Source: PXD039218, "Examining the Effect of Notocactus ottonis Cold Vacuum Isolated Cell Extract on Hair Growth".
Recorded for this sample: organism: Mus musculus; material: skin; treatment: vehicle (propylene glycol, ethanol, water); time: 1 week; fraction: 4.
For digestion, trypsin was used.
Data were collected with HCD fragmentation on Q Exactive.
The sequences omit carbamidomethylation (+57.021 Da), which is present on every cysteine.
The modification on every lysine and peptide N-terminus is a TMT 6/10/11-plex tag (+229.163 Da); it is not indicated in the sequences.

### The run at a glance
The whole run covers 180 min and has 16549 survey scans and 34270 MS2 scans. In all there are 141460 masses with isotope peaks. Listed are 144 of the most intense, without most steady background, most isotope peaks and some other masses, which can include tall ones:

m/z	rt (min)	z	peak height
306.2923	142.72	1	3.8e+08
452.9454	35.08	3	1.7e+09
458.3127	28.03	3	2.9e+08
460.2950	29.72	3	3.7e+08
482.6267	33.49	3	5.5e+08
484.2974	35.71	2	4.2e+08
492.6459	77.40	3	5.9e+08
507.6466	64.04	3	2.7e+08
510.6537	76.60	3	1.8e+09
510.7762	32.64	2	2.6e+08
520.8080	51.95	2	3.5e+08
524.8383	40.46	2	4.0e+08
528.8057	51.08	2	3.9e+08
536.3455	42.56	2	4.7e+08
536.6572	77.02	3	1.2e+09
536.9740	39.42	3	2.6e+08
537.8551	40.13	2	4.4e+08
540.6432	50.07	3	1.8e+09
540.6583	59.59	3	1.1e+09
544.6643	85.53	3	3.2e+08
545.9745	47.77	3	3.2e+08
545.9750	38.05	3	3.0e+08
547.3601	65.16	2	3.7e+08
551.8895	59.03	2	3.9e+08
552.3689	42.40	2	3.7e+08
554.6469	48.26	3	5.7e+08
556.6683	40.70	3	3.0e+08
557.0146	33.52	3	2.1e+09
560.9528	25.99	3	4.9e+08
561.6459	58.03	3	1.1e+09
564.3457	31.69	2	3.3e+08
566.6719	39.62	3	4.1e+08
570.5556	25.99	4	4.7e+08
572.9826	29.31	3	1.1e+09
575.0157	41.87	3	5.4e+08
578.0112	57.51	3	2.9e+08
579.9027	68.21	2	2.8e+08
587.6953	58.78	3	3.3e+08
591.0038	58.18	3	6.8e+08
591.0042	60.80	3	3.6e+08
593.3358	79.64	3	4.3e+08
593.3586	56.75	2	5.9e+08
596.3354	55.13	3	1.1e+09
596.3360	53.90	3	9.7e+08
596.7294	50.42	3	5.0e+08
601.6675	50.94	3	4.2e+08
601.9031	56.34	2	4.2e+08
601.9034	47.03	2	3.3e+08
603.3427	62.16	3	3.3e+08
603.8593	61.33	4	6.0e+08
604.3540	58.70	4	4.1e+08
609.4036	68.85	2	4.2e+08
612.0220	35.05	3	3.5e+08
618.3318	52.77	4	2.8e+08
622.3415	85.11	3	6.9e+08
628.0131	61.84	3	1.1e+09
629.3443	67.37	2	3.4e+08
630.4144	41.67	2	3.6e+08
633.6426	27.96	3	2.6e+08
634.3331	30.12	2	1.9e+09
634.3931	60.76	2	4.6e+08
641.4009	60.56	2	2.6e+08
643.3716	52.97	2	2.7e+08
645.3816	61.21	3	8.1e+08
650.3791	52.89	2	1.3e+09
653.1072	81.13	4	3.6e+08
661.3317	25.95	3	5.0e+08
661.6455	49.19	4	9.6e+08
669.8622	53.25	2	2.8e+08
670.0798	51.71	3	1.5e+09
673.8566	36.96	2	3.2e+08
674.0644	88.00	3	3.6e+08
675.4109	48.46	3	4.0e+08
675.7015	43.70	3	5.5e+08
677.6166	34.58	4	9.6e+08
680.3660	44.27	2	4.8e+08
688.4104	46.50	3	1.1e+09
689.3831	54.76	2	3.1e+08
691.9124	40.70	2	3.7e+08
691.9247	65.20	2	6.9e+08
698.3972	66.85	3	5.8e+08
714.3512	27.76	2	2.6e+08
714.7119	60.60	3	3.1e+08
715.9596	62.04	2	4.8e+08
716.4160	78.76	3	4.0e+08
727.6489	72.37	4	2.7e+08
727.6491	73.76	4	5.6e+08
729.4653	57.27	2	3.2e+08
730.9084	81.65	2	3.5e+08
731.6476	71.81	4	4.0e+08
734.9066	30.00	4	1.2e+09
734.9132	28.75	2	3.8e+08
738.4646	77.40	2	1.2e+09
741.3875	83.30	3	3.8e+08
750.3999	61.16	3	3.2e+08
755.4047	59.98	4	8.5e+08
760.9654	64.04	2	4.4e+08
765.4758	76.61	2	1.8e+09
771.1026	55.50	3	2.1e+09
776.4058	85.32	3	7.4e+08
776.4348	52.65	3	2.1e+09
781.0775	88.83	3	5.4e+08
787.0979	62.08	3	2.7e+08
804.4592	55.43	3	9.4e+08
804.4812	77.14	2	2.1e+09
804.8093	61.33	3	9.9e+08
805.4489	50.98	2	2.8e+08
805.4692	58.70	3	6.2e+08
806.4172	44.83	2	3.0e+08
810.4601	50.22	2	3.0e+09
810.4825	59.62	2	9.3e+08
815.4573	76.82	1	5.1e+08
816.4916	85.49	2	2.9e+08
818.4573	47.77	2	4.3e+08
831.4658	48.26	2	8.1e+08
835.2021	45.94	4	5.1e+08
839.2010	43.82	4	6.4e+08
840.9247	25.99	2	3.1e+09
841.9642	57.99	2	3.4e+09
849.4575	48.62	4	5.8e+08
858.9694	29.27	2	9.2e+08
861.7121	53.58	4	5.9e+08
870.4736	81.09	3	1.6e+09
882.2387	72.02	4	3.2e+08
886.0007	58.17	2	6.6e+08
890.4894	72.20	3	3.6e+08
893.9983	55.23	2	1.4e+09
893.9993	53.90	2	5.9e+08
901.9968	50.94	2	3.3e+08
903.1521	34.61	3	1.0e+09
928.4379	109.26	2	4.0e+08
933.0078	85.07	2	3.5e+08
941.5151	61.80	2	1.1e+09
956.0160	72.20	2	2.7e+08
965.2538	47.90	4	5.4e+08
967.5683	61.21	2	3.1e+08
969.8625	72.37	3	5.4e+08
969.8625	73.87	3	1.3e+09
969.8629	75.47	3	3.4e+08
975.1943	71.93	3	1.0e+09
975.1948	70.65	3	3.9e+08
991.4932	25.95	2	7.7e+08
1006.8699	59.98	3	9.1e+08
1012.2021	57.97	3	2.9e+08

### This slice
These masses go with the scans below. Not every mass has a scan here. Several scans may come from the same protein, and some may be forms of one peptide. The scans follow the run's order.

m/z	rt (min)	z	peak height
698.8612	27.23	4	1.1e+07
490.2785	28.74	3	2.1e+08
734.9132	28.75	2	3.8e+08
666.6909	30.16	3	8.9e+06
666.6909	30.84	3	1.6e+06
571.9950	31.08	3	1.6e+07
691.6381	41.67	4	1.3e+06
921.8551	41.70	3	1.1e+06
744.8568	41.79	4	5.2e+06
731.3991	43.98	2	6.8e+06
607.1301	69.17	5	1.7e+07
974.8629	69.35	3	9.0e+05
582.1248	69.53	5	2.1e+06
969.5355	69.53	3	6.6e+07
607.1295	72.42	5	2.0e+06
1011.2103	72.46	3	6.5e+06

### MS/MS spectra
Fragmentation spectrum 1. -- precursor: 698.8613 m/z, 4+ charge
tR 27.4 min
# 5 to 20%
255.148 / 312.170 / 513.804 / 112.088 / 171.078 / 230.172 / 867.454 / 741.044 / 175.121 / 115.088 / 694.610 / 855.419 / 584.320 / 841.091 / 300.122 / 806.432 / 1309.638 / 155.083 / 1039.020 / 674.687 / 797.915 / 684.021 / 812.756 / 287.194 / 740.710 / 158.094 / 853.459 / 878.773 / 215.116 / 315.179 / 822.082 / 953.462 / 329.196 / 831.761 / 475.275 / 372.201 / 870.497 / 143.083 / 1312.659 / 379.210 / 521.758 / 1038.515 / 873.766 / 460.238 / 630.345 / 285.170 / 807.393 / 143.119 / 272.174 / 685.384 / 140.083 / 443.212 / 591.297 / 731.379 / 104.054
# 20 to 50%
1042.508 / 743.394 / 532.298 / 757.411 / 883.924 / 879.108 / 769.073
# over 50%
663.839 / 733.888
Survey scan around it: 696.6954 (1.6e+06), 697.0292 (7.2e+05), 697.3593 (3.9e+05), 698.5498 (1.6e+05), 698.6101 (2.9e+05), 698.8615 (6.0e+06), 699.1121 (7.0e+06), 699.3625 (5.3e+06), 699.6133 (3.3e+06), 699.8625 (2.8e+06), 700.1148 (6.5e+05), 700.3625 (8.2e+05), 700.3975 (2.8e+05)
Candidate sequences:
#1 GSTGPAGIRGPNGDAGRP[Oxidation]GEP[Oxidation]GLMGPR [70%]
Protein: Collagen alpha-2(I) chain (Col1a2, Q01149, Mus musculus), if the peptide is right
Explained peaks: 663.84 is y13^2, 733.89 is b14^2, 1042.51 is y10, 743.39 is y7, 532.30 is b4, 757.41 is b7, 883.92 is y18^2, 255.15 is y2-NH3, 312.17 is y3-NH3, 513.80 is b9^2, 112.09 is R-NH3 immonium, 171.08 is internal P[Oxidation]G, 230.17 is intact tag, 867.45 is b17-NH3^2, 741.04 is b22^3 iso1, 175.12 is y1, 694.61 is parent-NH3^4, 855.42 is y17^2, 584.32 is b17^3, 841.09 is b25^3, 300.12 is internal P[Oxidation]GE, 155.08 is internal GP, 1039.02 is y21-NH3^2 iso1, 797.92 is b16^2, 684.02 is b20^3, 287.19 is b1, 740.71 is b22^3, 158.09 is y1-NH3, 822.08 is b24^3, 953.46 is y19-NH3^2, 329.20 is y3, 475.28 is b3, 372.20 is y7^2, 870.50 is b8, 143.08 is internal P[Oxidation]G-CO, 521.76 is y10^2, 1038.52 is y21-NH3^2, 460.24 is y4, 630.35 is y6, 285.17 is internal AGR, 272.17 is y2, 443.21 is y4-NH3, 591.30 is y11-NH3^2, 104.05 is M immonium

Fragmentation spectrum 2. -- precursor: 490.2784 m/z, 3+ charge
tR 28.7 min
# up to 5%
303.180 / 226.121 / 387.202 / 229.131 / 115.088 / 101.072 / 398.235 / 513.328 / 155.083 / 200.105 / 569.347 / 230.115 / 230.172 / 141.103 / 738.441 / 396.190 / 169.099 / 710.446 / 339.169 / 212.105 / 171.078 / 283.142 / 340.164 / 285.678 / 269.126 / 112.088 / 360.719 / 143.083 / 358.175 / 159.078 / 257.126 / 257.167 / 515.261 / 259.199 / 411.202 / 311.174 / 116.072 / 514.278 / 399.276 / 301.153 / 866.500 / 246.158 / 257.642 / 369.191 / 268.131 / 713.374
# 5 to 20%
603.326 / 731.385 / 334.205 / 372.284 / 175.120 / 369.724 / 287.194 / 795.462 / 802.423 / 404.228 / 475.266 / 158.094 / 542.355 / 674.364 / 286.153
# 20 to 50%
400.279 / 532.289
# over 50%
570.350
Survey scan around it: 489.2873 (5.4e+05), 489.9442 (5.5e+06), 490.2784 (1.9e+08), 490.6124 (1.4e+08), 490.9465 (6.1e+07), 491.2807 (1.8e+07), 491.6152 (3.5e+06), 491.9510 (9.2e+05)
Candidate sequences:
#1 GIP[Oxidation]GPAGAAGATGAR [90%]
Protein: Collagen alpha-2(I) chain (Col1a2, Q01149, Mus musculus)
Explained peaks: 570.35 is b4, 400.28 is b2, 532.29 is y6, 603.33 is y7, 731.39 is y9, 372.28 is a2, 175.12 is y1, 287.19 is b1, 795.46 is b7, 802.42 is y10, 404.23 is y4, 475.27 is y5, 158.09 is y1-NH3, 542.36 is a4, 674.36 is y8, 286.15 is y3-NH3, 303.18 is y3, 226.12 is internal GPA, 387.20 is y4-NH3, 229.13 is y2-NH3, 115.09 is internal AA-CO, 513.33 is b3, 155.08 is internal GP, 200.11 is internal AGA, 230.12 is internal GAT, 230.17 is intact tag, 141.10 is internal PA-CO, 738.44 is b6, 396.19 is internal P[Oxidation]GPAG, 169.10 is internal PA, 710.45 is a6, 339.17 is internal P[Oxidation]GPA, 212.11 is internal GAT-H2O, 171.08 is internal P[Oxidation]G, 283.14 is internal GPAG, 112.09 is R-NH3 immonium, 143.08 is internal AA, 159.08 is internal TG, 257.13 is internal GAAG, 515.26 is y6-NH3, 259.20 is a1, 514.28 is y6-H2O, 301.15 is internal AGAT, 866.50 is b8, 246.16 is y2, 257.64 is y6-H2O^2, 268.13 is internal P[Oxidation]GP, 713.37 is y9-H2O

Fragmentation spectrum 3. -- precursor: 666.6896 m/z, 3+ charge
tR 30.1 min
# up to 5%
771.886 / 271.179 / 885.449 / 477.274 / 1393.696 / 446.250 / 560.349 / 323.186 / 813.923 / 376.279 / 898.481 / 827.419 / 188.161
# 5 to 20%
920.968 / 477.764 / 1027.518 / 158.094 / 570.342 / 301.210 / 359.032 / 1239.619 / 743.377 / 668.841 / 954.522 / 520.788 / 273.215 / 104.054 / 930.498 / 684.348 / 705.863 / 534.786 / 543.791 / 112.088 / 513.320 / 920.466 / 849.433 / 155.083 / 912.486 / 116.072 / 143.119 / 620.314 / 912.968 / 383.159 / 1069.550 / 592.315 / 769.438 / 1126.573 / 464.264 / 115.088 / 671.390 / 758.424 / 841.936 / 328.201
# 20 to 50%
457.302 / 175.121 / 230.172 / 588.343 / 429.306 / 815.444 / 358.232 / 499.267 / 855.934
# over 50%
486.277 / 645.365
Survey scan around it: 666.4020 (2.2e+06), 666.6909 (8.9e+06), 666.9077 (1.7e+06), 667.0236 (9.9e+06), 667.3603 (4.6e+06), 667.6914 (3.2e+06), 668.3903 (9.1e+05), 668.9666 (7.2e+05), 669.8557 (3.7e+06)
Candidate sequences:
#1 AGVMGPP[Oxidation]GN[Deamidated]RGSTGPAGIR [98%]
Protein: Collagen alpha-2(I) chain (Col1a2, Q01149, Mus musculus)
Explained peaks: 486.28 is y10^2, 645.37 is b5, 457.30 is b3, 175.12 is y1, 230.17 is intact tag, 588.34 is b4, 429.31 is a3, 815.44 is y9, 358.23 is b2, 855.93 is b17^2, 477.76 is y10-NH3^2, 1027.52 is b9, 158.09 is y1-NH3, 570.34 is y6, 301.21 is b1, 1239.62 is y13-NH3, 743.38 is b14^2, 668.84 is y14-NH3^2, 954.52 is y10-NH3, 273.22 is a1, 104.05 is M immonium, 705.86 is y15^2, 534.79 is y11-H2O^2, 543.79 is y11^2, 112.09 is R-NH3 immonium, 513.32 is y5, 849.43 is y18^2, 155.08 is internal GP, 912.49 is b8, 620.31 is y13-NH3^2, 383.16 is internal PP[Oxidation]GN[Deamidated], 1069.55 is y11-NH3, 592.32 is b10^2, 1126.57 is y12-NH3, 671.39 is y7, 758.42 is y8, 328.20 is y3-NH3, 271.18 is y2-NH3, 477.27 is y10-H2O^2, 1393.70 is y15-NH3, 560.35 is a4, 827.42 is b16^2

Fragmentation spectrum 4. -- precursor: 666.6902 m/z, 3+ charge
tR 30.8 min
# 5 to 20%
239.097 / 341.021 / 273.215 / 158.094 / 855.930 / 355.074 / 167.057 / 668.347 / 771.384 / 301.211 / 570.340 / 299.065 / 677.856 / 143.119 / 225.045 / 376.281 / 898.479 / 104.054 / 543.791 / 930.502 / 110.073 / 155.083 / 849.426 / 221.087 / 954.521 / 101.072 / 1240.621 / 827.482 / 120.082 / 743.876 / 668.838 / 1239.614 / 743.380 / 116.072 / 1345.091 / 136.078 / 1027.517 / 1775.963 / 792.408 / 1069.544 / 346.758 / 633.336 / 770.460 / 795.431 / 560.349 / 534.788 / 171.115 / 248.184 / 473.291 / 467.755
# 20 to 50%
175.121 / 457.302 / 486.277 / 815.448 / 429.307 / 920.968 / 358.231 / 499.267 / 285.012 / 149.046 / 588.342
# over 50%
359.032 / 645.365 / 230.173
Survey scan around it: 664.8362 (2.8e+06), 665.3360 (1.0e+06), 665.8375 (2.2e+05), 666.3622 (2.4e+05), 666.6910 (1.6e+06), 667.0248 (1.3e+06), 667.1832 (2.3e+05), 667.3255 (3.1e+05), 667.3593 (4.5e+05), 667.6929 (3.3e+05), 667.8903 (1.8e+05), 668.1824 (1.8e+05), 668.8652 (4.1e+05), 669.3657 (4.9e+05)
Same precursor as scan 3. Shared peaks include scan 3's b14^2, b17^2, y1, y6, y9, y10^2, y11^2 and y18^2.
Candidate sequences:
#1 AGVMGPP[Oxidation]GN[Deamidated]RGSTGPAGIR [98%]
Protein: Collagen alpha-2(I) chain (Col1a2, Q01149, Mus musculus)
Explained peaks: 645.37 is b5, 230.17 is intact tag, 175.12 is y1, 457.30 is b3, 486.28 is y10^2, 815.45 is y9, 429.31 is a3, 358.23 is b2, 588.34 is b4, 273.22 is a1, 158.09 is y1-NH3, 855.93 is b17^2, 668.35 is y14-H2O^2, 771.38 is y16^2, 301.21 is b1, 570.34 is y6, 143.12 is internal GI-CO, 104.05 is M immonium, 543.79 is y11^2, 155.08 is internal GP, 849.43 is y18^2, 954.52 is y10-NH3, 1240.62 is y13-NH3 iso1, 743.88 is b14^2 iso1, 668.84 is y14-NH3^2, 1239.61 is y13-NH3, 743.38 is b14^2, 1027.52 is b9, 1069.54 is y11-NH3, 560.35 is a4, 534.79 is y11-H2O^2, 171.12 is internal GI

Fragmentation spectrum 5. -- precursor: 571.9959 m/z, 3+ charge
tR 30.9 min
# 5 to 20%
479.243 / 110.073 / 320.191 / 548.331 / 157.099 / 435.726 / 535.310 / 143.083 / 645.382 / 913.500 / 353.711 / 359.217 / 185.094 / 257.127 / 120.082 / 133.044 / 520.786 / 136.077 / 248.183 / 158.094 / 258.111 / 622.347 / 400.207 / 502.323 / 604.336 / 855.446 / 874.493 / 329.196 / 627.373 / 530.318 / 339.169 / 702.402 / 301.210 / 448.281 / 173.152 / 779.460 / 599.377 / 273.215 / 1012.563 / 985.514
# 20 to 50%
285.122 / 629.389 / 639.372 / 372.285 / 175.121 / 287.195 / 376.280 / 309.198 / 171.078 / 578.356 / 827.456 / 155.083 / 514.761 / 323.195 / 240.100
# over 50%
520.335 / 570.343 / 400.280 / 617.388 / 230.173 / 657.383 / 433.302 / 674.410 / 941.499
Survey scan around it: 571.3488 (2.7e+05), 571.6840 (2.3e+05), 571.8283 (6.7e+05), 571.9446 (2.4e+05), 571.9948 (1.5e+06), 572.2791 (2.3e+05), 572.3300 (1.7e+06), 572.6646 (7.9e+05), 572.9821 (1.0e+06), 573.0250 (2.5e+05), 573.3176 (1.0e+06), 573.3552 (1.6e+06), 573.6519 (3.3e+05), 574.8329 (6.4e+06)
Candidate sequences:
#1 GLP[Oxidation]GSP[Oxidation]GNVGPSGK [75%]
Protein: Collagen alpha-2(I) chain (Col1a2, Q01149, Mus musculus), if the peptide is right
Explained peaks: 520.34 is y3, 400.28 is b2, 617.39 is y4, 230.17 is intact tag, 657.38 is b5, 433.30 is y2, 674.41 is y5, 941.50 is b8, 285.12 is internal P[Oxidation]GN, 629.39 is a5, 639.37 is b5-H2O, 372.29 is a2, 287.20 is b1, 376.28 is y1, 309.20 is y4^2, 171.08 is internal P[Oxidation]G, 827.46 is b7, 155.08 is internal GP, 240.10 is internal P[Oxidation]GS-H2O, 157.10 is internal VG, 143.08 is internal P[Oxidation]G-CO, 913.50 is a8, 185.09 is internal PS, 520.79 is y9-NH3^2, 258.11 is internal P[Oxidation]GS, 502.32 is y3-H2O, 329.20 is y5-NH3^2, 599.38 is y4-H2O

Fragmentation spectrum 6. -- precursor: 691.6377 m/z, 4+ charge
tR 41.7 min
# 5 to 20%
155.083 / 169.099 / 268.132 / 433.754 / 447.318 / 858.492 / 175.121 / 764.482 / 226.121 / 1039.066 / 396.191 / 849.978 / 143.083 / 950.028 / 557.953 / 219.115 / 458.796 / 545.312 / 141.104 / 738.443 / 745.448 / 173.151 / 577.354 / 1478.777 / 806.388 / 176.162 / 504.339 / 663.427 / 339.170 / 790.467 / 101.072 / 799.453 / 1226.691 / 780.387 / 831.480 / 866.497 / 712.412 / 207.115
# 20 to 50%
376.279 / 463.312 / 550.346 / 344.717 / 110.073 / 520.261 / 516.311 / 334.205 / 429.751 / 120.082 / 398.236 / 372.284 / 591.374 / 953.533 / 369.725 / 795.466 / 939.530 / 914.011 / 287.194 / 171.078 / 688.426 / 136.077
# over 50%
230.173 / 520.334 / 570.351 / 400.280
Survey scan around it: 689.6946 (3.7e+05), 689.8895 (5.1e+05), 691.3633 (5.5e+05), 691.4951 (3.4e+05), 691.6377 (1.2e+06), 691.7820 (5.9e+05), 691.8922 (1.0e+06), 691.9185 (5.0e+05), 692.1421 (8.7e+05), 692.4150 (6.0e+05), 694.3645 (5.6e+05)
Compared with scan 2, this peptide measures about 1294.71 Da heavier. The peaks in common include scan 2's b1, b2, b4, b6, b7 and b8.
Candidate sequences:
#1 GIP[Oxidation]GPAGAAGATGARGLVGEP[Oxidation]GPAGSK [75%]
Protein: Collagen alpha-2(I) chain (Col1a2, Q01149, Mus musculus), if the peptide is right
Explained peaks: 230.17 is intact tag, 520.33 is y3, 570.35 is b4, 400.28 is b2, 376.28 is y1, 463.31 is y2, 344.72 is y5^2, 429.75 is y7^2, 372.28 is a2, 591.37 is y4, 953.53 is b20^2, 795.47 is b7, 914.01 is y18^2, 287.19 is b1, 171.08 is internal P[Oxidation]G, 688.43 is y5, 155.08 is internal GP, 169.10 is internal PA, 268.13 is internal P[Oxidation]GP, 858.49 is y7, 226.12 is internal GPA, 396.19 is internal P[Oxidation]GPAG, 849.98 is y16^2, 143.08 is internal AA, 141.10 is internal PA-CO, 738.44 is b6, 745.45 is y6, 339.17 is internal P[Oxidation]GPA, 799.45 is y15^2, 866.50 is b8

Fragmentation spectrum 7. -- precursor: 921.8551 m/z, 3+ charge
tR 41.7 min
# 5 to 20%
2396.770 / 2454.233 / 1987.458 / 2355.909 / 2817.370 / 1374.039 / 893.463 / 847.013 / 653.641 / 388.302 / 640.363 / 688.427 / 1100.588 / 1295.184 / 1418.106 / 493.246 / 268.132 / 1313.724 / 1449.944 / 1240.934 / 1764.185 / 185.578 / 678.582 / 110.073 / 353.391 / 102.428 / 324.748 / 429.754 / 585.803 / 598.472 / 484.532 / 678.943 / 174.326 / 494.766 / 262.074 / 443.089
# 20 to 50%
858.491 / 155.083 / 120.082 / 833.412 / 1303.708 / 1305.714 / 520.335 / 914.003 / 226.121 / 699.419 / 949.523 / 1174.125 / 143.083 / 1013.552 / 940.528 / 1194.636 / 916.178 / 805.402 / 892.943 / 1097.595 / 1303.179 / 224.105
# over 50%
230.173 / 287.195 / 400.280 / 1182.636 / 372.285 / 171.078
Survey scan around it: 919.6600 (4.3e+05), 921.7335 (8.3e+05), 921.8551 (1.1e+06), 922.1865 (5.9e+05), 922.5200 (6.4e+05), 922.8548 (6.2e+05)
Candidate sequences:
#1 GIP[Oxidation]GPAGAAGATGARGLVGEP[Oxidation]GPAGSK [35%]
Protein: Collagen alpha-2(I) chain (Col1a2, Q01149, Mus musculus), if the peptide is right
Explained peaks: 230.17 is intact tag, 287.20 is b1, 400.28 is b2, 1182.64 is y25^2, 372.29 is a2, 858.49 is y7, 520.34 is y3, 914.00 is y18^2, 226.12 is internal GPA, 949.52 is y19^2, 1174.13 is y25-NH3^2, 1013.55 is y21^2, 940.53 is y19-H2O^2, 1194.64 is b26^2, 916.18 is parent-NH3^3, 1097.60 is y23^2, 688.43 is y5, 268.13 is internal P[Oxidation]GP, 1313.72 is y12, 429.75 is y7^2

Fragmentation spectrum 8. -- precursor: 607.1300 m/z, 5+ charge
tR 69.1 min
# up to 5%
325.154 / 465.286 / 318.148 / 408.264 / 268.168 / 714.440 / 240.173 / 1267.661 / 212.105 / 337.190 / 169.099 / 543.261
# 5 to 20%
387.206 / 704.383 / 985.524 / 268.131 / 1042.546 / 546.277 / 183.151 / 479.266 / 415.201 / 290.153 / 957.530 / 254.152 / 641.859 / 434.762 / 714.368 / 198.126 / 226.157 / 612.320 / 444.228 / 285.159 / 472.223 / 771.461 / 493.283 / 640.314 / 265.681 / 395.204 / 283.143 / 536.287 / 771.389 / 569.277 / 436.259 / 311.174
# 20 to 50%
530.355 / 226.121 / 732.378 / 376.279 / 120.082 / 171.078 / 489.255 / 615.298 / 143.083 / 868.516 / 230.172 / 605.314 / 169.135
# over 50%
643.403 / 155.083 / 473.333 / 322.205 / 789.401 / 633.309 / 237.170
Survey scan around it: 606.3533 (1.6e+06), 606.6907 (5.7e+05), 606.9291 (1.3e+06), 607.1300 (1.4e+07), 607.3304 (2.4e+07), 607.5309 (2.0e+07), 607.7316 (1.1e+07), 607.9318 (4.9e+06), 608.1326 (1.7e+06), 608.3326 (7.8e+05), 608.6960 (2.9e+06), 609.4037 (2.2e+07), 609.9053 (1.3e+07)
Candidate sequences:
#1 GSDGSVGPVGPAGPIGSAGPP[Oxidation]GFPGAP[Oxidation]GPK [65%]
Protein: Collagen alpha-2(I) chain (Col1a2, Q01149, Mus musculus), if the peptide is right
Explained peaks: 643.40 is y4, 155.08 is internal GP, 473.33 is y2, 322.21 is y4^2, 789.40 is b7, 633.31 is b5, 237.17 is y2^2, 530.36 is y3, 226.12 is internal GPA, 732.38 is b6, 376.28 is y1, 120.08 is F immonium, 171.08 is internal P[Oxidation]G, 489.26 is b3, 615.30 is b5-H2O, 143.08 is internal P[Oxidation]G-CO, 868.52 is y7, 230.17 is intact tag, 605.31 is a5, 704.38 is a6, 985.52 is b9, 268.13 is internal GPP[Oxidation], 1042.55 is b10, 546.28 is b4, 479.27 is internal PVGPAG, 415.20 is internal PP[Oxidation]GF, 957.53 is a9, 254.15 is internal VGP, 641.86 is y11^2, 434.76 is y7^2, 714.37 is b6-H2O, 472.22 is internal P[Oxidation]GFPG, 771.46 is y6, 493.28 is internal PAGPIG, 265.68 is y3^2, 283.14 is internal GPAG, 771.39 is b7-H2O, 569.28 is internal PP[Oxidation]GFPG, 436.26 is internal PAGPI, 311.17 is internal GPVG, 325.15 is internal GPP[Oxidation]G, 318.15 is internal P[Oxidation]GF, 268.17 is internal GPI, 714.44 is y5, 1267.66 is b13, 169.10 is internal PA, 543.26 is internal P[Oxidation]GFPGA

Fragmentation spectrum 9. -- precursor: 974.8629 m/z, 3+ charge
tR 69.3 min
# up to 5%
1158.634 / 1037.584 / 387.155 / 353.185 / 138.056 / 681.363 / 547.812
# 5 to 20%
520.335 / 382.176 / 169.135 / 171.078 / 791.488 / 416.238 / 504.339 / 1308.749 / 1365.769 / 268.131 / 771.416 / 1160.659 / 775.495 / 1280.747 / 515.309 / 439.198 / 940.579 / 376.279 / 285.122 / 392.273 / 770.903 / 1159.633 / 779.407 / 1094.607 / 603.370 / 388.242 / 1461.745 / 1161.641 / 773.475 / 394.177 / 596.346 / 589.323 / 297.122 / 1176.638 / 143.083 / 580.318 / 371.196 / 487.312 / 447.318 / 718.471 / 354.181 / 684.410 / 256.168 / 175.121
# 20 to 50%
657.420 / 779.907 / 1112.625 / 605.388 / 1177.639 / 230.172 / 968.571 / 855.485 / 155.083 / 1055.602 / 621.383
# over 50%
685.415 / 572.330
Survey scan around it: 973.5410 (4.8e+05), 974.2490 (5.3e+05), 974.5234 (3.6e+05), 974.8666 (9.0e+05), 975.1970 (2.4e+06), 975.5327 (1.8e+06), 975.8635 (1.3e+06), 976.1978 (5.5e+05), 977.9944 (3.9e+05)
Candidate sequences:
#1 GEVGLP[Oxidation]GLSGPVGP[Oxidation]P[Oxidation]GNP[Oxidation]GTNGLTGAK [70%]
Protein: Collagen alpha-2(I) chain (Col1a2, Q01149, Mus musculus), if the peptide is right
Explained peaks: 685.42 is b5, 572.33 is b4, 657.42 is a5, 1112.63 is b10, 605.39 is y4, 230.17 is intact tag, 968.57 is b8, 855.49 is b7, 155.08 is internal GP, 1055.60 is b9, 171.08 is internal P[Oxidation]G, 416.24 is b2, 504.34 is y3, 1308.75 is b12, 1365.77 is b13, 1160.66 is y10, 775.50 is y6, 1280.75 is a12, 515.31 is b3, 940.58 is a8, 376.28 is y1, 285.12 is internal P[Oxidation]GN, 770.90 is y14-NH3^2, 779.41 is y14^2, 1094.61 is b10-H2O, 388.24 is a2, 143.08 is internal P[Oxidation]G-CO, 371.20 is internal P[Oxidation]GLS, 487.31 is a3, 447.32 is y2, 718.47 is y5, 1037.58 is b9-H2O

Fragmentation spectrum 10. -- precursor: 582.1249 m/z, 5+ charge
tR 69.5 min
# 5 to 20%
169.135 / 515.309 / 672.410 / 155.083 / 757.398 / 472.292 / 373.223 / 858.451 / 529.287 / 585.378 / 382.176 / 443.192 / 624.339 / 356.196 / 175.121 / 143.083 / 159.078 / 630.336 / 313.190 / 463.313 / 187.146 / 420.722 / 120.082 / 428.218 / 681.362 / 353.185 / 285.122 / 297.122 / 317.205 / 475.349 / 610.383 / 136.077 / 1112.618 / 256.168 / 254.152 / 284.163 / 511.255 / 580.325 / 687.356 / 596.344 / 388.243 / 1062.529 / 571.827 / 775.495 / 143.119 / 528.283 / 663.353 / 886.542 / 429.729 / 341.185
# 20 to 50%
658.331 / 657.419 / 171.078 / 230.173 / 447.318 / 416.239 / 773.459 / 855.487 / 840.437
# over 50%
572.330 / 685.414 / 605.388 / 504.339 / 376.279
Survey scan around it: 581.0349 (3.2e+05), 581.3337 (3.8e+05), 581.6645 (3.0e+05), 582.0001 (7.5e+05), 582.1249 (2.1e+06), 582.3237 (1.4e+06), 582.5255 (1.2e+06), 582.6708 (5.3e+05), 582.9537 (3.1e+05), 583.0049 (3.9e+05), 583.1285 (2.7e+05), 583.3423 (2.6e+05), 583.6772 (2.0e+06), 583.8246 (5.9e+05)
Candidate sequences:
#1 GEVGLP[Oxidation]GLSGPVGPP[Oxidation]GNP[Oxidation]GTNGLTGAK [30%]
Protein: Collagen alpha-2(I) chain (Col1a2, Q01149, Mus musculus), if the peptide is right
Explained peaks: 572.33 is b4, 685.41 is b5, 605.39 is y4, 504.34 is y3, 376.28 is y1, 657.42 is a5, 171.08 is internal P[Oxidation]G, 230.17 is intact tag, 447.32 is y2, 416.24 is b2, 855.49 is b7, 515.31 is b3, 155.08 is internal GP, 382.18 is internal PP[Oxidation]GN, 443.19 is internal P[Oxidation]GTNG, 143.08 is internal P[Oxidation]G-CO, 159.08 is internal GT, 428.22 is internal P[Oxidation]GLSG, 285.12 is internal P[Oxidation]GN, 1112.62 is b10, 254.15 is internal GPV, 284.16 is internal GLP[Oxidation], 388.24 is a2, 571.83 is y10-H2O^2, 775.50 is y6, 341.19 is internal GLP[Oxidation]G

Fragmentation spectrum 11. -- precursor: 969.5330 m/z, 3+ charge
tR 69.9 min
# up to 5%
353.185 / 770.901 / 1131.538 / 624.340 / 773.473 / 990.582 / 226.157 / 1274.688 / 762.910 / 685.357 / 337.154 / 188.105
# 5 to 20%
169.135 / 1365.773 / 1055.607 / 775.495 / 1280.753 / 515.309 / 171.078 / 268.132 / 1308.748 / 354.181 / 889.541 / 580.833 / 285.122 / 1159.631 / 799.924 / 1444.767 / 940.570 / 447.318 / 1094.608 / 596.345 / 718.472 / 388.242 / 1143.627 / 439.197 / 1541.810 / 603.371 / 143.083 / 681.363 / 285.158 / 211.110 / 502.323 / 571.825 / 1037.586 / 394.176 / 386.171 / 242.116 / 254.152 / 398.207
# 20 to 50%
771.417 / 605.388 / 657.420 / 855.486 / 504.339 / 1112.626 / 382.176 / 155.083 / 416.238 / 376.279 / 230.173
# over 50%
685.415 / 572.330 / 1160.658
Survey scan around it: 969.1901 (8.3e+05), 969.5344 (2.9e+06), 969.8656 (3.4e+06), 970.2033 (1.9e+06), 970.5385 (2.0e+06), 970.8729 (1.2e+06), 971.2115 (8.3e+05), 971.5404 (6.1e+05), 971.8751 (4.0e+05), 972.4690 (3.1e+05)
Candidate sequences:
#1 GEVGLP[Oxidation]GLSGPVGPP[Oxidation]GNP[Oxidation]GTNGLTGAK [70%]
Protein: Collagen alpha-2(I) chain (Col1a2, Q01149, Mus musculus), if the peptide is right
Explained peaks: 685.42 is b5, 572.33 is b4, 1160.66 is y10, 771.42 is y14^2, 605.39 is y4, 657.42 is a5, 855.49 is b7, 504.34 is y3, 1112.63 is b10, 382.18 is internal PP[Oxidation]GN, 155.08 is internal GP, 416.24 is b2, 376.28 is y1, 230.17 is intact tag, 1365.77 is b13, 1055.61 is b9, 775.50 is y6, 1280.75 is a12, 515.31 is b3, 171.08 is internal P[Oxidation]G, 268.13 is internal GPP[Oxidation], 1308.75 is b12, 889.54 is y7, 580.83 is y10^2, 285.12 is internal P[Oxidation]GN, 1159.63 is y23-NH3^2, 799.92 is y15^2, 1444.77 is y13, 447.32 is y2, 1094.61 is b10-H2O, 718.47 is y5, 388.24 is a2, 1143.63 is y10-NH3, 143.08 is internal P[Oxidation]G-CO, 285.16 is internal NGL, 211.11 is internal PP[Oxidation], 571.83 is y10-H2O^2, 1037.59 is b9-H2O, 386.17 is internal NP[Oxidation]GT, 242.12 is internal SGP, 254.15 is internal GPV, 990.58 is y8, 762.91 is y14-NH3^2

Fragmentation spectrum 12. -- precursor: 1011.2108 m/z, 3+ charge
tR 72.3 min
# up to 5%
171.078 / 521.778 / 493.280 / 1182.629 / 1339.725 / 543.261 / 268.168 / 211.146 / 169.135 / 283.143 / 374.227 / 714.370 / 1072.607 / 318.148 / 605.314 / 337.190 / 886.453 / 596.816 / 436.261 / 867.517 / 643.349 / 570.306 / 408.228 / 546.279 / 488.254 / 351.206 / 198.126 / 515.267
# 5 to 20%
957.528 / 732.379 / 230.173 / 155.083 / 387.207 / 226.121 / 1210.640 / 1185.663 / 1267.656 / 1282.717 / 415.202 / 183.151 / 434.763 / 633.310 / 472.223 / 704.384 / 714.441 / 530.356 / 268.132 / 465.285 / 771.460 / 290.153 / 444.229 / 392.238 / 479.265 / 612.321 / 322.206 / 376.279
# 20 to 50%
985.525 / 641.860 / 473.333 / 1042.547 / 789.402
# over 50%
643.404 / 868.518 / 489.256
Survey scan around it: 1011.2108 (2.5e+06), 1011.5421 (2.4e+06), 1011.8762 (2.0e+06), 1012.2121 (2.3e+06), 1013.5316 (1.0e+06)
Candidate sequences:
#1 GSDGSVGPVGPAGPIGSAGPP[Oxidation]GFPGAP[Oxidation]GPK [90%]
Protein: Collagen alpha-2(I) chain (Col1a2, Q01149, Mus musculus)
Explained peaks: 643.40 is y4, 868.52 is y7, 489.26 is b3, 985.53 is b9, 641.86 is y11^2, 473.33 is y2, 1042.55 is b10, 789.40 is b7, 957.53 is a9, 732.38 is b6, 230.17 is intact tag, 155.08 is internal GP, 226.12 is internal GPA, 1210.64 is b12, 1185.66 is y10, 1267.66 is b13, 1282.72 is y11, 415.20 is internal PP[Oxidation]GF, 183.15 is internal PI-CO, 434.76 is y7^2, 633.31 is b5, 472.22 is internal P[Oxidation]GFPG, 704.38 is a6, 714.44 is y5, 530.36 is y3, 268.13 is internal GPP[Oxidation], 771.46 is y6, 479.27 is internal PVGPAG, 322.21 is y4^2, 376.28 is y1, 171.08 is internal P[Oxidation]G, 493.28 is internal PAGPIG, 1339.73 is y12, 543.26 is internal P[Oxidation]GFPGA, 268.17 is internal GPI, 211.15 is internal PI, 283.14 is internal GPAG, 374.23 is b2, 714.37 is b6-H2O, 1072.61 is y9, 318.15 is internal P[Oxidation]GF, 605.31 is a5, 886.45 is b8, 436.26 is internal PAGPI, 546.28 is b4, 351.21 is internal PVGP

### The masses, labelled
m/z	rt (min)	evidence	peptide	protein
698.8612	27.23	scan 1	GSTGPAGIRGPNGDAGRP[Oxidation]GEP[Oxidation]GLMGPR (uncertain)	Col1a2, if the peptide is right
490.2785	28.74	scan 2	GIP[Oxidation]GPAGAAGATGAR	Col1a2
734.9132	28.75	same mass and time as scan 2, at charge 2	GIP[Oxidation]GPAGAAGATGAR	Col1a2
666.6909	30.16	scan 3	AGVMGPP[Oxidation]GN[Deamidated]RGSTGPAGIR	Col1a2
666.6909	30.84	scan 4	AGVMGPP[Oxidation]GN[Deamidated]RGSTGPAGIR	Col1a2
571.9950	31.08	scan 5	GLP[Oxidation]GSP[Oxidation]GNVGPSGK (uncertain)	Col1a2, if the peptide is right
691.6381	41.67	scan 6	GIP[Oxidation]GPAGAAGATGARGLVGEP[Oxidation]GPAGSK (uncertain)	Col1a2, if the peptide is right
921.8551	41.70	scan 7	GIP[Oxidation]GPAGAAGATGARGLVGEP[Oxidation]GPAGSK (only a guess)	Col1a2, if the peptide is right
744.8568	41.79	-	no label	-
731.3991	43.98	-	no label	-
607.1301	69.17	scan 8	GSDGSVGPVGPAGPIGSAGPP[Oxidation]GFPGAP[Oxidation]GPK (uncertain)	Col1a2, if the peptide is right
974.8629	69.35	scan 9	GEVGLP[Oxidation]GLSGPVGP[Oxidation]P[Oxidation]GNP[Oxidation]GTNGLTGAK (uncertain)	Col1a2, if the peptide is right
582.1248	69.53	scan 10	GEVGLP[Oxidation]GLSGPVGPP[Oxidation]GNP[Oxidation]GTNGLTGAK (only a guess)	Col1a2, if the peptide is right
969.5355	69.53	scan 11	GEVGLP[Oxidation]GLSGPVGPP[Oxidation]GNP[Oxidation]GTNGLTGAK (uncertain)	Col1a2, if the peptide is right
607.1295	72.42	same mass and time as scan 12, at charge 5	GSDGSVGPVGPAGPIGSAGPP[Oxidation]GFPGAP[Oxidation]GPK	Col1a2
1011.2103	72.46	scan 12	GSDGSVGPVGPAGPIGSAGPP[Oxidation]GFPGAP[Oxidation]GPK	Col1a2

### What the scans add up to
- Scans 2, 3, 4 and 12: 3 peptides of Collagen alpha-2(I) chain (Col1a2, Q01149, Mus musculus). These scans cover residues 241-270, 334-348 and 420-438 of its 1372 residues. Scans 1, 5, 6, 7, 8, 9, 10 and 11 may belong here too.